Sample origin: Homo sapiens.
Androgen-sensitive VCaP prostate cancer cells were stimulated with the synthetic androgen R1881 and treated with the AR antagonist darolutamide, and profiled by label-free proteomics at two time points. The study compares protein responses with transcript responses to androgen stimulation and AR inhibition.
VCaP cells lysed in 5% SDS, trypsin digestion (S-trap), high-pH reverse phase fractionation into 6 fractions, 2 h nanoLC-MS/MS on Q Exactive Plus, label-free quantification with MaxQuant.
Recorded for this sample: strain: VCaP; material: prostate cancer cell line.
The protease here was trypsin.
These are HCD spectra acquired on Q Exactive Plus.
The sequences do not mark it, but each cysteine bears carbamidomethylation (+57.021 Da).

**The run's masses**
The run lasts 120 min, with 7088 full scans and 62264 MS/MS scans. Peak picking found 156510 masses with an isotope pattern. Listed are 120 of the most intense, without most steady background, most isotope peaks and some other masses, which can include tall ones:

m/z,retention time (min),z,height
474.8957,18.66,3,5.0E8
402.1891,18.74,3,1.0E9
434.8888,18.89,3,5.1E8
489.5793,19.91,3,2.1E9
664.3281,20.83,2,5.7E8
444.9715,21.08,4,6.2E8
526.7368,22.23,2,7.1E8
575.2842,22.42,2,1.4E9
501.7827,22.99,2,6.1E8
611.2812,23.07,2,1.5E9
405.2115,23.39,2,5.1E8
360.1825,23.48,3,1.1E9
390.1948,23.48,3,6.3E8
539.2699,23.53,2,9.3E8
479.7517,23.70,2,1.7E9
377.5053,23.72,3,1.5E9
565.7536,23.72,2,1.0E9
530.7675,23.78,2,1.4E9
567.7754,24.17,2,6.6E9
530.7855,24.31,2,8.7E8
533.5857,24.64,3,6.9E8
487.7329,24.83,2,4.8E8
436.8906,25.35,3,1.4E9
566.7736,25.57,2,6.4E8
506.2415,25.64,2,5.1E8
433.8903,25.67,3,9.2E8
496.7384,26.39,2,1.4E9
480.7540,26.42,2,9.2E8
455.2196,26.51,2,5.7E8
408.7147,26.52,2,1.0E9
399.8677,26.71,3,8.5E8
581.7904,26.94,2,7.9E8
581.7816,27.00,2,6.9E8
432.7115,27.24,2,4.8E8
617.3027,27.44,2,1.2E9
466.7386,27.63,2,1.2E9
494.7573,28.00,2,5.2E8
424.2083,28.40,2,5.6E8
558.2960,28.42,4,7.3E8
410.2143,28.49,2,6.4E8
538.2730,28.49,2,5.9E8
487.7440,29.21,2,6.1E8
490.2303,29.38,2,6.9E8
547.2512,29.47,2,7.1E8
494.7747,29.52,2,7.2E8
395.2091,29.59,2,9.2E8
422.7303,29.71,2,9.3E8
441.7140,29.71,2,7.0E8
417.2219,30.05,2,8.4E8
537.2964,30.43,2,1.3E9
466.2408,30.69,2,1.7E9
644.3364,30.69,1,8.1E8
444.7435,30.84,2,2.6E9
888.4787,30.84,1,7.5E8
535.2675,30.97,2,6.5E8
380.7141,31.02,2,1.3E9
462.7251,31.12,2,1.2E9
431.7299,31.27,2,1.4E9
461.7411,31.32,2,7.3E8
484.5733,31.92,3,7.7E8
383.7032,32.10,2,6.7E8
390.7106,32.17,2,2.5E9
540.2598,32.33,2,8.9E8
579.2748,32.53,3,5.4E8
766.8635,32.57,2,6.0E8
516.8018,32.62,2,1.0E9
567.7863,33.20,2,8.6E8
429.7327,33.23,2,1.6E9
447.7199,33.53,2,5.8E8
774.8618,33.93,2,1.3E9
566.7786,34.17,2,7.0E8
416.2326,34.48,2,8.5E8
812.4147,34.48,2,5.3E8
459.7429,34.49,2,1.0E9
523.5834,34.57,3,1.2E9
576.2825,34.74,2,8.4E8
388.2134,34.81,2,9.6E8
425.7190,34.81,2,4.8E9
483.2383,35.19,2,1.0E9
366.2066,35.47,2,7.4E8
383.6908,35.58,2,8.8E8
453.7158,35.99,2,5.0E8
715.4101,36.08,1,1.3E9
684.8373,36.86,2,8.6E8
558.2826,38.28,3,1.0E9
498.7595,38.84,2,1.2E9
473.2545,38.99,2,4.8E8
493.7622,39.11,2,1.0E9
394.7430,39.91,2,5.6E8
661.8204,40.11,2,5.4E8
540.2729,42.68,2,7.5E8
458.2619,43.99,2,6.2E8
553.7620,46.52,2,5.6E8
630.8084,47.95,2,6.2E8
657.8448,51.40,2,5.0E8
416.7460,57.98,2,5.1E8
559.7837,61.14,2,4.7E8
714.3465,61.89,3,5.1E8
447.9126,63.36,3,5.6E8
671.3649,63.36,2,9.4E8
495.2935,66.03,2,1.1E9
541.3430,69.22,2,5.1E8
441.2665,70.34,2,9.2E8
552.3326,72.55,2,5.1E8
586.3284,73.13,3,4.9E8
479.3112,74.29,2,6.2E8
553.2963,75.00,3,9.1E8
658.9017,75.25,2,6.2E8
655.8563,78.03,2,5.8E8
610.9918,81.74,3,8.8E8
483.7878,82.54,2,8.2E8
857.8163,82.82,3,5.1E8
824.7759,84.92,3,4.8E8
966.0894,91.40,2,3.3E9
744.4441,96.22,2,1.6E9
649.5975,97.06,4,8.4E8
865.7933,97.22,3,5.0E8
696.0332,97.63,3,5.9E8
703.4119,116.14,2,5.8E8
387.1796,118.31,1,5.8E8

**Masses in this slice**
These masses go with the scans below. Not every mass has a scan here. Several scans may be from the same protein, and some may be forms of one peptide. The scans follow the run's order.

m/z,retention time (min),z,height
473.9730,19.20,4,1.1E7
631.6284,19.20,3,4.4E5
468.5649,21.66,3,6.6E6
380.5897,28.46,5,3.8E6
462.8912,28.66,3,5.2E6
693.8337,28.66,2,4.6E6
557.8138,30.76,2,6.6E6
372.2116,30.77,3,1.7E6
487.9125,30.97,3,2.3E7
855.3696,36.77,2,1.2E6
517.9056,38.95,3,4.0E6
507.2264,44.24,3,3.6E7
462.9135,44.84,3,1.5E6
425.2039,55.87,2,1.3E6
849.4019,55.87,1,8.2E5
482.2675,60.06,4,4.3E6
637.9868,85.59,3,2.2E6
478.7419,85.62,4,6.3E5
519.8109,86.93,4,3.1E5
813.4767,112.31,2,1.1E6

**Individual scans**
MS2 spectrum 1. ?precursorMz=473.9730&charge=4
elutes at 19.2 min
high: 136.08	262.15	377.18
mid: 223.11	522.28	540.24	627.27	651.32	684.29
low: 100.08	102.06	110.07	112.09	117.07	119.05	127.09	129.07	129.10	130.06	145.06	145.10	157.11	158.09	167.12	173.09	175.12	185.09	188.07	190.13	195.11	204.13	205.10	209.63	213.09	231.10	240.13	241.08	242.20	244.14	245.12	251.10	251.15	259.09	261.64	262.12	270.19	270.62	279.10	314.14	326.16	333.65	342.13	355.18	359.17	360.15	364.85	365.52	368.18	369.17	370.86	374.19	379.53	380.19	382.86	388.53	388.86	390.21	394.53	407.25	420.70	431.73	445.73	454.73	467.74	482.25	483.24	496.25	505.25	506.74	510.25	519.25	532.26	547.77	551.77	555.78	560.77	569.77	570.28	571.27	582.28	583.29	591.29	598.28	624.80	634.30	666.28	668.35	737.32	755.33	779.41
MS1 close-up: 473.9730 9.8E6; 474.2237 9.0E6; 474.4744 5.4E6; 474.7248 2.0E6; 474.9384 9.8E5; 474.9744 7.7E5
Rank 1: RLHDEKEETAGSYDSR
Confidence: 0.99
From: Protein diaphanous homolog 1 (DIAPH1, O60610)
Marked peaks: [(102.06, "immonium E"), (110.07, "immonium H"), (112.09, "immonium R-NH3"), (117.07, "int(GS-CO)"), (127.09, "b2-NH3^2"), (129.07, "int(AG)"), (136.08, "immonium Y"), (145.06, "int(GS)"), (145.10, "int(TA-CO)"), (157.11, "y1-H2O"), (158.09, "y1-NH3"), (173.09, "int(TA)"), (175.12, "y1"), (204.13, "b3^2"), (213.09, "int(ET-H2O)"), (223.11, "int(SY-CO)"), (231.10, "int(ET)"), (241.08, "int(EE-H2O)"), (242.20, "a2"), (244.14, "y2-H2O"), (245.12, "y2-NH3"), (251.10, "int(SY)"), (251.15, "int(LH)"), (259.09, "int(EE)"), (261.64, "b4^2"), (262.15, "y2"), (270.19, "b2"), (270.62, "y4^2"), (279.10, "int(YD)"), (314.14, "y5^2"), (326.16, "b5^2"), (333.65, "y6-H2O^2"), (359.17, "y3-H2O"), (360.15, "y3-NH3"), (377.18, "y3"), (380.19, "b9^3"), (390.21, "b6^2"), (407.25, "b3"), (445.73, "b7-H2O^2"), (454.73, "b7^2"), (505.25, "b4-NH3"), (510.25, "b8-H2O^2"), (519.25, "b8^2"), (522.28, "b4"), (540.24, "y4"), (560.77, "b9-H2O^2"), (624.80, "b11-H2O^2"), (627.27, "y5"), (634.30, "b5-NH3"), (651.32, "b5"), (666.28, "y6-H2O"), (684.29, "y6"), (737.32, "y7-H2O"), (755.33, "y7"), (779.41, "b6")]

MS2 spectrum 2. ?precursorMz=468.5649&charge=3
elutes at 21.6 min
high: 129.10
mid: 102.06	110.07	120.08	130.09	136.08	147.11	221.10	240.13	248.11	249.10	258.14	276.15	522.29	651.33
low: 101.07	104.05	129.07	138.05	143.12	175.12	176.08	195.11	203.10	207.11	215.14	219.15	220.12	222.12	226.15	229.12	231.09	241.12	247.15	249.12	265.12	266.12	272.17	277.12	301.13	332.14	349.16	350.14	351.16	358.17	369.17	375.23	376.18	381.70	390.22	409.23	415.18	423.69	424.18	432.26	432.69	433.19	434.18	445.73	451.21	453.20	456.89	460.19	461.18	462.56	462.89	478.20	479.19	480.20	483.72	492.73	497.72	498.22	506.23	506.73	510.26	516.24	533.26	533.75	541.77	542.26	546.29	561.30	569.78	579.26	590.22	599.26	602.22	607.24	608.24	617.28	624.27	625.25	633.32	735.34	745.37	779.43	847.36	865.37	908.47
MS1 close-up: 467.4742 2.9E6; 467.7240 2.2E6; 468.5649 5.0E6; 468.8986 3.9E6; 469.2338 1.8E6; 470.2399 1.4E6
Rank 1: QHTEEKEFVEK
Confidence: 0.99
From: Ral GTPase-activating protein subunit alpha-1 (RALGAPA1, Q6GYQ0)
Marked peaks: [(101.07, "a1"), (102.06, "immonium E"), (110.07, "immonium H"), (120.08, "immonium F"), (129.10, "y1-H2O"), (130.09, "y1-NH3"), (147.11, "y1"), (219.15, "int(FV-CO)"), (229.12, "int(VE)"), (247.15, "int(FV)"), (248.11, "b2-H2O"), (249.10, "b2-NH3"), (249.12, "int(EF-CO)"), (258.14, "y2-H2O"), (266.12, "b2"), (276.15, "y2"), (277.12, "int(EF)"), (349.16, "b3-H2O"), (350.14, "b3-NH3"), (358.17, "int(EFV-H2O)"), (375.23, "y3"), (376.18, "int(EFV)"), (381.70, "y6-NH3^2"), (390.22, "y6^2"), (432.69, "b7-H2O^2"), (433.19, "b7-NH3^2"), (445.73, "y7-H2O^2"), (462.56, "parent-H2O^3"), (462.89, "parent-NH3^3"), (478.20, "b4-H2O"), (479.19, "b4-NH3"), (506.23, "b8-H2O^2"), (506.73, "b8-NH3^2"), (510.26, "y8-H2O^2"), (522.29, "y4"), (569.78, "y9^2"), (607.24, "b5-H2O"), (608.24, "b5-NH3"), (625.25, "b5"), (633.32, "y5-H2O"), (651.33, "y5"), (735.34, "b6-H2O"), (779.43, "y6"), (865.37, "b7-NH3"), (908.47, "y7")]

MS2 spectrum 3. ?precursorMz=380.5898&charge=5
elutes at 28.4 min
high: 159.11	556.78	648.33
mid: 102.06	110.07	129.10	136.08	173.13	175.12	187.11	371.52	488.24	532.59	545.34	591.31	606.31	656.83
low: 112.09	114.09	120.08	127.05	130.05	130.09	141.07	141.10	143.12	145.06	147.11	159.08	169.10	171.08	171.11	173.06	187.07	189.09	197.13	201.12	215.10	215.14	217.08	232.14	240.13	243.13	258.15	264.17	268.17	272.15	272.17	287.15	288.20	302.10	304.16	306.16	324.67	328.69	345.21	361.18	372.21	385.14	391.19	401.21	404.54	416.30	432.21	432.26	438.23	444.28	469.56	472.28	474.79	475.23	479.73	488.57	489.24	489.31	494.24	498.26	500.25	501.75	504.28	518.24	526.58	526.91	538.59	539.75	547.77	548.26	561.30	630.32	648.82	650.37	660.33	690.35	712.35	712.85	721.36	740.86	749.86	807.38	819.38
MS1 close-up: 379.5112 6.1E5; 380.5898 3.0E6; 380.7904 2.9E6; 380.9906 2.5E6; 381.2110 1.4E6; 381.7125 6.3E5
Rank 1: VSVN[+0.9840]GETVHREEEKER
Confidence: 0.98
From: LIM and calponin homology domains-containing protein 1 (LIMCH1, Q9UPQ0)
Marked peaks: [(102.06, "immonium E"), (110.07, "immonium H"), (112.09, "immonium R-NH3"), (145.06, "int(N[+0.9840]G-CO)"), (159.08, "int(GE-CO)"), (159.11, "a2"), (169.10, "b2-H2O"), (173.06, "int(N[+0.9840]G)"), (173.13, "int(TV-CO)"), (175.12, "y1"), (187.07, "int(GE)"), (187.11, "b2"), (201.12, "int(TV)"), (215.10, "int(VN[+0.9840])"), (240.13, "int(EK-H2O)"), (258.15, "int(EK)"), (268.17, "b3-H2O"), (272.15, "y4-H2O^2"), (302.10, "int(N[+0.9840]GE)"), (304.16, "y2"), (371.52, "y8^3"), (404.54, "y9^3"), (438.23, "y10^3"), (479.73, "y7-NH3^2"), (488.24, "y7^2"), (500.25, "y12^3"), (538.59, "y13^3"), (547.77, "y8-H2O^2"), (548.26, "y8-NH3^2"), (556.78, "y8^2"), (561.30, "y4"), (606.31, "y9^2"), (656.83, "y10^2"), (690.35, "y5"), (712.35, "y11-H2O^2"), (712.85, "y11-NH3^2"), (721.36, "y11^2"), (740.86, "y12-H2O^2"), (749.86, "y12^2"), (807.38, "y13^2"), (819.38, "y6")]

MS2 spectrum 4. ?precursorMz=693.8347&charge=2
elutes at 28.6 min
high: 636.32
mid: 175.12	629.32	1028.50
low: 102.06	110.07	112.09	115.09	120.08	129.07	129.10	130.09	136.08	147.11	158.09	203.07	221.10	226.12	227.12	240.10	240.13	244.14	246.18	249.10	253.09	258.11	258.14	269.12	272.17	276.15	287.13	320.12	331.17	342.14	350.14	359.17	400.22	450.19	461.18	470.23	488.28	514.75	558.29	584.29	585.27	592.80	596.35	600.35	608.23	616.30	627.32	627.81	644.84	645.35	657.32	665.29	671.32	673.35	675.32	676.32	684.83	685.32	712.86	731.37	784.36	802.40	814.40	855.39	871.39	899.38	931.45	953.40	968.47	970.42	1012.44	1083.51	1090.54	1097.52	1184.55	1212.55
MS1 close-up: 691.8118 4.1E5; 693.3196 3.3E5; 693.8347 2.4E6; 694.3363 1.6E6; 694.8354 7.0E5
Compared with scan 2, this peptide measures about 17.02 Da lighter. Recurring here: that scan's y1 and y2. Moved by the same mass: that scan's b2 to 249.10, b5 to 608.23.
Rank 1: [-17.0265]-QHTEEKEFVEK
Confidence: 0.90
From: Ral GTPase-activating protein subunit alpha-1 (RALGAPA1, Q6GYQ0)
Marked peaks: [(102.06, "immonium E"), (110.07, "immonium H"), (120.08, "immonium F"), (129.10, "y1-H2O"), (130.09, "y1-NH3"), (147.11, "y1"), (221.10, "a2"), (249.10, "b2"), (258.14, "y2-H2O"), (276.15, "y2"), (350.14, "b3"), (461.18, "b4-H2O"), (608.23, "b5"), (684.83, "parent-H2O^2"), (685.32, "parent-NH3^2"), (1012.44, "b8")]

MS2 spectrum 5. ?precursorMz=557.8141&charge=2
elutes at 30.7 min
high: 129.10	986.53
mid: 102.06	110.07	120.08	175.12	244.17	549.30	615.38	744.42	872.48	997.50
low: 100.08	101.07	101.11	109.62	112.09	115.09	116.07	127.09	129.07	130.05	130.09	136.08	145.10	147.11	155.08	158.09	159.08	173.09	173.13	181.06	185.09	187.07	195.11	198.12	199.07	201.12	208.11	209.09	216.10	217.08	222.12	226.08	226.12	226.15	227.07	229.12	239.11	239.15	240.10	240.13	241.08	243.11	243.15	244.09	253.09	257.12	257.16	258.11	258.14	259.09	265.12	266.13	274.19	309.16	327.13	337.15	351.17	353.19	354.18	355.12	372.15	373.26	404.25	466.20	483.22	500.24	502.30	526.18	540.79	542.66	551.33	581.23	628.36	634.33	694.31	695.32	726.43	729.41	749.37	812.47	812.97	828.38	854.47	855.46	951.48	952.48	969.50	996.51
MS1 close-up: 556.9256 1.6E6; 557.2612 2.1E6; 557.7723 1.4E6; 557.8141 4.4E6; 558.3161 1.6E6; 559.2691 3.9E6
Rank 1: KNQELEVVR
Confidence: 0.99
From: Dynactin subunit 1 (DCTN1, Q14203)
Marked peaks: [(101.07, "immonium Q"), (101.11, "a1"), (102.06, "immonium E"), (112.09, "immonium R-NH3"), (158.09, "y1-NH3"), (175.12, "y1"), (226.12, "b2-NH3"), (243.15, "b2"), (257.16, "y2-NH3"), (274.19, "y2"), (353.19, "b3-H2O"), (354.18, "b3-NH3"), (373.26, "y3"), (483.22, "b4-NH3"), (502.30, "y4"), (549.30, "parent-NH3^2"), (615.38, "y5"), (744.42, "y6"), (854.47, "y7-H2O"), (855.46, "y7-NH3"), (872.48, "y7"), (969.50, "y8-NH3"), (986.53, "y8")]

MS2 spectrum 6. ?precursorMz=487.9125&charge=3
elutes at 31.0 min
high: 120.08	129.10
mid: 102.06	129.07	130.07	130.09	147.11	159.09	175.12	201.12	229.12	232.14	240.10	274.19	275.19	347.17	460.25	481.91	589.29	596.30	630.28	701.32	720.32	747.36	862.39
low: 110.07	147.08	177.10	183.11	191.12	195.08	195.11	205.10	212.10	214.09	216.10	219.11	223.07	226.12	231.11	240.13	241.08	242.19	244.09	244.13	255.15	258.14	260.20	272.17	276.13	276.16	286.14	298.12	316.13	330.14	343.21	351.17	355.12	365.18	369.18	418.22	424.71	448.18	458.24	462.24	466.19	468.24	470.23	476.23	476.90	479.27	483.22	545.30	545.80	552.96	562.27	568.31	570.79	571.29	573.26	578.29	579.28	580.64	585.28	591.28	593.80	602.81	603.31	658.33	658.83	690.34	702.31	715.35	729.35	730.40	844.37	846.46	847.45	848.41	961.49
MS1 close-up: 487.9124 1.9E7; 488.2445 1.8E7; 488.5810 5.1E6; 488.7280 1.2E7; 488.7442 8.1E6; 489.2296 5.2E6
Rank 1: EQDKLKEEWEK
Confidence: 0.99
From: LIM and calponin homology domains-containing protein 1 (LIMCH1, Q9UPQ0)
Marked peaks: [(102.06, "a1"), (129.10, "y1-H2O"), (130.09, "y1-NH3"), (147.11, "y1"), (159.09, "immonium W"), (240.10, "b2-H2O"), (241.08, "b2-NH3"), (258.14, "y2-H2O"), (276.16, "y2"), (355.12, "b3-H2O"), (424.71, "y6^2"), (462.24, "y3"), (481.91, "parent-H2O^3"), (483.22, "b4-H2O"), (545.30, "y8^2"), (573.26, "y4-H2O"), (585.28, "b9-NH3^2"), (591.28, "y4"), (593.80, "b9^2"), (596.30, "b5-H2O"), (602.81, "y9^2"), (658.33, "y10-NH3^2"), (702.31, "y5-H2O"), (720.32, "y5"), (848.41, "y6"), (961.49, "y7")]

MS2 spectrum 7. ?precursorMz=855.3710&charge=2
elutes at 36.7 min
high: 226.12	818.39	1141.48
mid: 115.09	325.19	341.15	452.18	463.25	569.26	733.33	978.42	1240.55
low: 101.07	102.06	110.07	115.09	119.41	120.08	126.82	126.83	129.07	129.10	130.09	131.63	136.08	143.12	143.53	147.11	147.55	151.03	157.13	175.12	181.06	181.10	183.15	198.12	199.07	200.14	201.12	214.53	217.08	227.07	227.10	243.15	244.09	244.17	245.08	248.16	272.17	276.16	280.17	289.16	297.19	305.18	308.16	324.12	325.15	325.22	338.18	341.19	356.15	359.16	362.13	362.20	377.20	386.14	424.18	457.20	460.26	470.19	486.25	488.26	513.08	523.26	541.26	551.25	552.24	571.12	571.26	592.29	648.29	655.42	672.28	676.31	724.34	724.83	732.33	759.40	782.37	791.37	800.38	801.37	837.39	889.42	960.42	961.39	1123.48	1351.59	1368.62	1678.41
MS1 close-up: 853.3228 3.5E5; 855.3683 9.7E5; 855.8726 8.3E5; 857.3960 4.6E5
Rank 1: EDPQVYCPEETGGTK
Confidence: 0.99
From: Non-lysosomal glucosylceramidase (GBA2, Q9HCG7)
Marked peaks: [(101.07, "immonium Q"), (102.06, "a1"), (129.10, "y1-H2O"), (130.09, "y1-NH3"), (136.08, "immonium Y"), (147.11, "y1"), (198.12, "int(PQ-CO)"), (217.08, "a2"), (226.12, "int(PQ)"), (227.07, "b2-H2O"), (227.10, "int(PE)"), (245.08, "b2"), (248.16, "y2"), (305.18, "y3"), (324.12, "b3-H2O"), (325.19, "int(PQV)"), (341.15, "int(DPQ)"), (356.15, "int(PEE)"), (362.20, "y4"), (452.18, "b4-H2O"), (463.25, "y5"), (470.19, "b4"), (541.26, "a5"), (551.25, "b5-H2O"), (569.26, "b5"), (592.29, "y6"), (733.33, "y13^2"), (800.38, "y8-H2O"), (801.37, "y8-NH3"), (818.39, "y8"), (961.39, "y9-NH3"), (978.42, "y9"), (1123.48, "y10-H2O"), (1141.48, "y10"), (1240.55, "y11"), (1351.59, "y12-NH3")]

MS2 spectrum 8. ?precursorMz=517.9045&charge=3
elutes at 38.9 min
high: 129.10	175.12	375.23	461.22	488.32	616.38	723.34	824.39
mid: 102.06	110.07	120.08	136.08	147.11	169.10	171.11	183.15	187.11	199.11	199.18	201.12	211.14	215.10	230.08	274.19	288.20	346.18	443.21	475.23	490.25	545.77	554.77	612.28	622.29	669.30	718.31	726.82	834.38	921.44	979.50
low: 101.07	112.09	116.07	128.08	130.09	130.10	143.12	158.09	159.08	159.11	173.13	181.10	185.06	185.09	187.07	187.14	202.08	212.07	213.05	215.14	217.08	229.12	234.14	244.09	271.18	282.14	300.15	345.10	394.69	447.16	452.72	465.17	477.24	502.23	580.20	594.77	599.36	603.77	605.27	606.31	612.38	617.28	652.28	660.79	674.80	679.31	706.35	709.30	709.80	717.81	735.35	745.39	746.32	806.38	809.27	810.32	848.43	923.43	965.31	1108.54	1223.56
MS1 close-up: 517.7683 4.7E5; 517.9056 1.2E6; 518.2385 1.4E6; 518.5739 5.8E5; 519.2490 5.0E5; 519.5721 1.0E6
Rank 1: VDNDEN[-17.0265]EHQLSLR
Confidence: 0.70
Close rivals: another sequence or form (prob. 0.30)
From: Nucleophosmin (NPM1, P06748), if the peptide is right
Marked peaks: [(101.07, "immonium Q"), (102.06, "immonium E"), (110.07, "immonium H"), (112.09, "immonium R-NH3"), (158.09, "y1-NH3"), (175.12, "y1"), (187.11, "a2"), (215.10, "b2"), (271.18, "y2-NH3"), (288.20, "y2"), (345.10, "int(DND)"), (375.23, "y3"), (488.32, "y4"), (490.25, "y8^2"), (545.77, "y9-H2O^2"), (554.77, "y9^2"), (599.36, "y5-NH3"), (603.77, "y10-NH3^2"), (612.28, "y10^2"), (616.38, "y5"), (660.79, "y11-NH3^2"), (669.30, "y11^2"), (717.81, "y12-H2O^2"), (718.31, "y12-NH3^2"), (726.82, "y12^2"), (979.50, "y8"), (1108.54, "y9"), (1223.56, "y10")]

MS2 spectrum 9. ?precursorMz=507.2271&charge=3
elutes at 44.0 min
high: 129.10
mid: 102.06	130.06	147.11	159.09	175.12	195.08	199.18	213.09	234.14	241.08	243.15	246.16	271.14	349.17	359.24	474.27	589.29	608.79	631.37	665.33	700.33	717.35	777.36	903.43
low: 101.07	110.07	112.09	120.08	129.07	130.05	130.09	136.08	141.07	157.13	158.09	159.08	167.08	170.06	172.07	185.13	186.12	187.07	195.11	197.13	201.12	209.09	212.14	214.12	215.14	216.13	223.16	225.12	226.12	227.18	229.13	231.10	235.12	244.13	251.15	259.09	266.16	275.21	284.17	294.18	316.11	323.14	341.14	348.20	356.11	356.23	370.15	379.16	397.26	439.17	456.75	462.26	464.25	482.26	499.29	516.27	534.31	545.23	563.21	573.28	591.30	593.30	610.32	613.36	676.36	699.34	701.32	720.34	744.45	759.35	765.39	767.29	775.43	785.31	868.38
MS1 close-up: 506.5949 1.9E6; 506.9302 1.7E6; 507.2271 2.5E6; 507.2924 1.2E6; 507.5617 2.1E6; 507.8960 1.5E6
Rank 1: EEDDKWQDDLAR
Confidence: 0.99
From: LIM and calponin homology domains-containing protein 1 (LIMCH1, Q9UPQ0)
Marked peaks: [(101.07, "immonium Q"), (102.06, "a1"), (112.09, "immonium R-NH3"), (158.09, "y1-NH3"), (159.09, "immonium W"), (175.12, "y1"), (229.13, "y2-NH3"), (231.10, "a2"), (241.08, "b2-H2O"), (246.16, "y2"), (259.09, "b2"), (356.11, "b3-H2O"), (359.24, "y3"), (474.27, "y4"), (516.27, "y8^2"), (589.29, "y5"), (699.34, "y6-H2O"), (700.33, "y6-NH3"), (717.35, "y6"), (785.31, "b6-H2O"), (903.43, "y7")]

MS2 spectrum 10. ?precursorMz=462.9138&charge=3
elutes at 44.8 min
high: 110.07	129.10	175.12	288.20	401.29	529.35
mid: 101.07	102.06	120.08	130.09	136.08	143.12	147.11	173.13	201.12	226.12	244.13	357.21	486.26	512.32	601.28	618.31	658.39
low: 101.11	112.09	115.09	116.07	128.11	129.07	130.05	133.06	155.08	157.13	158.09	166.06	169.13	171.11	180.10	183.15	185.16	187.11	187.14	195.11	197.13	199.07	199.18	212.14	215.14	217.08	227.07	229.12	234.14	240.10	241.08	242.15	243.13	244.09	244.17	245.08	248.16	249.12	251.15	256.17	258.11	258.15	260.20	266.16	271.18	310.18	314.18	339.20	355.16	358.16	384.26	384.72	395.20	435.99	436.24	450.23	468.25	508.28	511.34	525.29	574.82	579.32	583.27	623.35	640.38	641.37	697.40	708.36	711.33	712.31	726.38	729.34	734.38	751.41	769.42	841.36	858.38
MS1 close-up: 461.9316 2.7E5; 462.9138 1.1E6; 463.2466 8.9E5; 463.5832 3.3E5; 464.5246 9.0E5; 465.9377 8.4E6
Rank 1: KDLEDQEQLLR
Confidence: 0.99
From: DNA polymerase delta catalytic subunit (POLD1, P28340)
Marked peaks: [(101.07, "immonium Q"), (101.11, "a1"), (102.06, "immonium E"), (112.09, "immonium R-NH3"), (158.09, "y1-NH3"), (175.12, "y1"), (201.12, "int(DL-CO)"), (215.14, "int(LE-CO)"), (217.08, "int(ED-CO)"), (226.12, "b2-H2O"), (227.07, "int(ED-H2O)"), (229.12, "int(DL)"), (240.10, "int(QE-H2O)"), (242.15, "int(QL)"), (243.13, "int(LE)"), (244.09, "int(DQ)"), (244.13, "b2"), (245.08, "int(ED)"), (258.11, "int(QE)"), (271.18, "y2-NH3"), (288.20, "y2"), (339.20, "b3-H2O"), (357.21, "b3"), (358.16, "int(DLE)"), (384.26, "y3-NH3"), (384.72, "y6-H2O^2"), (401.29, "y3"), (468.25, "b4-H2O"), (486.26, "b4"), (512.32, "y4-NH3"), (529.35, "y4"), (583.27, "b5-H2O"), (601.28, "b5"), (640.38, "y5-H2O"), (658.39, "y5"), (711.33, "b6-H2O"), (712.31, "b6-NH3"), (729.34, "b6"), (769.42, "y6-NH3"), (841.36, "b7-NH3"), (858.38, "b7")]

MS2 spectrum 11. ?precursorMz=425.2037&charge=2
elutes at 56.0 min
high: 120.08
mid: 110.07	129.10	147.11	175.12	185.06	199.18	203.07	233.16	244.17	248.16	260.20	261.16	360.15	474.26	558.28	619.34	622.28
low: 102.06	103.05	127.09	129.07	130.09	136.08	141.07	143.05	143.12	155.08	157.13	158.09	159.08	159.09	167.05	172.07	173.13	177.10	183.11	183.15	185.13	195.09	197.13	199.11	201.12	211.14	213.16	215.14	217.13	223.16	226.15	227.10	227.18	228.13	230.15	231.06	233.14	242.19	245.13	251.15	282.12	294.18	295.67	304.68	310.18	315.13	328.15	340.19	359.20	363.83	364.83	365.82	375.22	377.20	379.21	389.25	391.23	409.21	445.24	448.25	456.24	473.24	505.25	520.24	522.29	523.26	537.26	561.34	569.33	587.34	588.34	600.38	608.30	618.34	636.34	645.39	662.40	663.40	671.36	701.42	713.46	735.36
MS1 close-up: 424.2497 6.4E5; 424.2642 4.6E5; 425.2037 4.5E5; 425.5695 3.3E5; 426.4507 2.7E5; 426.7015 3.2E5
Rank 1: DDPFDIK
Confidence: 0.95
From: Nonsense-mediated mRNA decay factor SMG8 (SMG8, Q8ND04)
Marked peaks: [(120.08, "immonium F"), (129.10, "y1-H2O"), (130.09, "y1-NH3"), (147.11, "y1"), (203.07, "a2"), (231.06, "b2"), (242.19, "y2-H2O"), (260.20, "y2"), (310.18, "y5^2"), (360.15, "int(DPF)"), (375.22, "y3"), (473.24, "int(PFDI)"), (522.29, "y4"), (619.34, "y5")]

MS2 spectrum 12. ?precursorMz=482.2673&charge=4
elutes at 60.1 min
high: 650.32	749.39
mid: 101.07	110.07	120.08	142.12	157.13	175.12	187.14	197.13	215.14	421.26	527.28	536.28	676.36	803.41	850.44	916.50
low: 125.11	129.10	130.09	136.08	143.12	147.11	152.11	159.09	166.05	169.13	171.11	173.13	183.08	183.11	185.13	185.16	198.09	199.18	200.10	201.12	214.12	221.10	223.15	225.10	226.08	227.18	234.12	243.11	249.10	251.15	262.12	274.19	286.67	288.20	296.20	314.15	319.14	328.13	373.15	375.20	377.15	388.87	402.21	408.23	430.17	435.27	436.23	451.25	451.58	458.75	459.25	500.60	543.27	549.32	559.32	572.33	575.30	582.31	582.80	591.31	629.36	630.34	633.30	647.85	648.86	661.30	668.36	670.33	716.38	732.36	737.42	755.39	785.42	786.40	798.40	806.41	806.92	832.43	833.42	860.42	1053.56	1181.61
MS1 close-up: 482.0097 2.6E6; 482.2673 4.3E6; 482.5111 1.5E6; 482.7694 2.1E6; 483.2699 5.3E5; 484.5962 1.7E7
Rank 1: unassigned

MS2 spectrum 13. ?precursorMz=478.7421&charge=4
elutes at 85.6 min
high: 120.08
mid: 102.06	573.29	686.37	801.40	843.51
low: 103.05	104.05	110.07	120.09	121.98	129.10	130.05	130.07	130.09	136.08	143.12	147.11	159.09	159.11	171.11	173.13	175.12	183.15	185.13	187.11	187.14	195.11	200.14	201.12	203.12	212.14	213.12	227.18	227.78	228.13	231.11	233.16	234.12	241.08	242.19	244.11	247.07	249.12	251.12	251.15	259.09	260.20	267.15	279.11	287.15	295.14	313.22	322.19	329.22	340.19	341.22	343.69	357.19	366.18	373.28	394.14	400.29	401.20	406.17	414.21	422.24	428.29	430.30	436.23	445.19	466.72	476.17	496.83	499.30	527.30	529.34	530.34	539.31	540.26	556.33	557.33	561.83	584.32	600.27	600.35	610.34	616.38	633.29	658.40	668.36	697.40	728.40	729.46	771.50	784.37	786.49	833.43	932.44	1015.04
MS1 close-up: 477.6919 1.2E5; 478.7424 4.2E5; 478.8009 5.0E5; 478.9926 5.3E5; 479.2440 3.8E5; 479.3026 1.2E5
Rank 1: KLSVEEFFMDLHNFR
Confidence: 0.99
From: Protein diaphanous homolog 1 (DIAPH1, O60610)
Marked peaks: [(102.06, "immonium E"), (104.05, "immonium M"), (110.07, "immonium H"), (120.08, "immonium F"), (159.11, "int(SV-CO)"), (173.13, "int(LS-CO)"), (175.12, "y1"), (187.11, "int(SV)"), (201.12, "int(LS)"), (241.08, "int(EE-H2O)"), (242.19, "b2"), (247.07, "int(MD)"), (251.12, "int(FM-CO)"), (251.15, "int(LH)"), (259.09, "int(EE)"), (267.15, "int(FF-CO)"), (279.11, "int(FM)"), (287.15, "y4^2"), (295.14, "int(FF)"), (322.19, "y2"), (329.22, "b3"), (343.69, "b6^2"), (366.18, "int(DLH)"), (394.14, "int(FMD)"), (400.29, "a4"), (401.20, "y6^2"), (428.29, "b4"), (436.23, "y3"), (445.19, "int(SVEE)"), (466.72, "y7^2"), (529.34, "a5"), (539.31, "b5-H2O"), (540.26, "y8^2"), (557.33, "b5"), (573.29, "y4"), (668.36, "b6-H2O"), (686.37, "b6"), (784.37, "y6-NH3"), (801.40, "y6"), (932.44, "y7")]

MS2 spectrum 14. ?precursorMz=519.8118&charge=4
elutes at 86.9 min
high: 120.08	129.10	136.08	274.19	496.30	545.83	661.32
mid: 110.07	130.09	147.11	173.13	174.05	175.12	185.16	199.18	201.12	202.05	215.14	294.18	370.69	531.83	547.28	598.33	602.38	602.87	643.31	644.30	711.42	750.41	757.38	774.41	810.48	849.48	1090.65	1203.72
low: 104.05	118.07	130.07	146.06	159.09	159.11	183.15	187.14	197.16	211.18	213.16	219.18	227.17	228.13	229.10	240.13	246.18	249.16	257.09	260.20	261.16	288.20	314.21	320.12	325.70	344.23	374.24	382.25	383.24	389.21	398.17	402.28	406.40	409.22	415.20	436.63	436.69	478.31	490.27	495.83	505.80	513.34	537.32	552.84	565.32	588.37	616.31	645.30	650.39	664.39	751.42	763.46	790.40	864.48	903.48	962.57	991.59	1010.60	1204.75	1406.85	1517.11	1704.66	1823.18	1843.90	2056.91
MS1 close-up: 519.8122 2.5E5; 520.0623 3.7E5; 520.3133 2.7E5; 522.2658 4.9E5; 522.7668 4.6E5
Rank 1: KISAIHILDVLVLNGTDVR
Confidence: 0.99
From: Cap-specific mRNA (nucleoside-2'-O-)-methyltransferase 1 (CMTR1, Q8N1G2)
Marked peaks: [(110.07, "immonium H"), (175.12, "y1"), (274.19, "y2"), (325.70, "b6^2"), (382.25, "b7^2"), (389.21, "y3"), (409.22, "int(SAIH)"), (496.30, "b9^2"), (513.34, "b5"), (537.32, "b10-NH3^2"), (545.83, "b10^2"), (547.28, "y5"), (602.38, "b11^2"), (602.87, "b11^2+i"), (643.31, "y6-H2O"), (644.30, "y6-NH3"), (650.39, "b6"), (661.32, "y6"), (757.38, "y7-NH3"), (774.41, "y7"), (991.59, "b9"), (1090.65, "b10")]

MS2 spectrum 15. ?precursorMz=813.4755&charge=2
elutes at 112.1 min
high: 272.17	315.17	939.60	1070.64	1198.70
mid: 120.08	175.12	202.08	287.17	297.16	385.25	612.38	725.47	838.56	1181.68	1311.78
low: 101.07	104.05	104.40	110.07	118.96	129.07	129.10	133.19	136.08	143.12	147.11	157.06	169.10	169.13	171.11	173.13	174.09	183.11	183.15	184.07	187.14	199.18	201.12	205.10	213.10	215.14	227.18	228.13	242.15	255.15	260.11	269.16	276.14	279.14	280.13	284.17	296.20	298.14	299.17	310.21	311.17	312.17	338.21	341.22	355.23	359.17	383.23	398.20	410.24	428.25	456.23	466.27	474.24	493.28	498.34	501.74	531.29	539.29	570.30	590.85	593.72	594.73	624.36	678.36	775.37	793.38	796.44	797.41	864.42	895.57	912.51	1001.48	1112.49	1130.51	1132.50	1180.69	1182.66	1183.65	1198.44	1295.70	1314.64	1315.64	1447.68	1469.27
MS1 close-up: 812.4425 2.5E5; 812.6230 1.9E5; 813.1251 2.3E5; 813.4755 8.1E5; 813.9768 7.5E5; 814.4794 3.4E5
Rank 1: NSLIQMTILNLLPR
Confidence: 0.99
From: Serine/threonine-protein kinase mTOR (MTOR, P42345)
Marked peaks: [(101.07, "immonium Q"), (104.05, "immonium M"), (173.13, "int(SL-CO)"), (174.09, "a2"), (175.12, "y1"), (183.11, "int(SL-H2O)"), (184.07, "b2-H2O"), (187.14, "int(TI-CO)"), (199.18, "int(LI-CO)"), (201.12, "int(SL)"), (202.08, "b2"), (215.14, "int(TI)"), (227.18, "int(LI)"), (228.13, "int(LN)"), (242.15, "int(IQ)"), (255.15, "y2-NH3"), (260.11, "int(QM)"), (272.17, "y2"), (287.17, "a3"), (297.16, "b3-H2O"), (298.14, "b3-NH3"), (315.17, "b3"), (341.22, "int(ILN)"), (355.23, "int(LIQ)"), (385.25, "y3"), (410.24, "b4-H2O"), (428.25, "b4"), (474.24, "int(IQMT)"), (498.34, "y4"), (590.85, "y10-H2O^2"), (612.38, "y5"), (725.47, "y6"), (838.56, "y7"), (939.60, "y8"), (1070.64, "y9"), (1180.69, "y10-H2O"), (1181.68, "y10-NH3"), (1198.70, "y10"), (1311.78, "y11")]

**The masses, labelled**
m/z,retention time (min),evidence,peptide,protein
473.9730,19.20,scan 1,RLHDEKEETAGSYDSR,DIAPH1
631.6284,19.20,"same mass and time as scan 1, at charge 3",RLHDEKEETAGSYDSR,DIAPH1
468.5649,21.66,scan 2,QHTEEKEFVEK,RALGAPA1
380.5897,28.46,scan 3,VSVN[+0.9840]GETVHREEEKER,LIMCH1
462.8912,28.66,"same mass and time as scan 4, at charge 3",[-17.0265]-QHTEEKEFVEK,RALGAPA1
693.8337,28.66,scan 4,[-17.0265]-QHTEEKEFVEK,RALGAPA1
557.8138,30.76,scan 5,KNQELEVVR,DCTN1
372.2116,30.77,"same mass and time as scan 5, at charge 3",KNQELEVVR,DCTN1
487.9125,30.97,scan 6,EQDKLKEEWEK,LIMCH1
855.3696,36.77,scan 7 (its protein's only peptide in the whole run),EDPQVYCPEETGGTK,GBA2 (rests on one peptide)
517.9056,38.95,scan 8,VDNDEN[-17.0265]EHQLSLR (uncertain),"NPM1, if the peptide is right"
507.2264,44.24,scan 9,EEDDKWQDDLAR,LIMCH1
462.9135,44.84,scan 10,KDLEDQEQLLR,POLD1
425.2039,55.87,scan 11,DDPFDIK,SMG8
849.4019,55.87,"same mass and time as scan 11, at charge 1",DDPFDIK,SMG8
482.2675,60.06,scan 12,unassigned,-
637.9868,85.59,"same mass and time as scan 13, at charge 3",KLSVEEFFMDLHNFR,DIAPH1
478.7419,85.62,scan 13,KLSVEEFFMDLHNFR,DIAPH1
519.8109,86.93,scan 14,KISAIHILDVLVLNGTDVR,CMTR1
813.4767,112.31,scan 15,NSLIQMTILNLLPR,MTOR

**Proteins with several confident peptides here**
- Scans 1 and 13: 2 peptides of Protein diaphanous homolog 1 (DIAPH1, O60610). These scans cover residues 197-212 and 1128-1142 of its 1272 residues.
- Scans 3, 6 and 9: 3 peptides of LIM and calponin homology domains-containing protein 1 (LIMCH1, Q9UPQ0). These scans cover residues 359-370, 560-575 and 795-805 of its 1083 residues.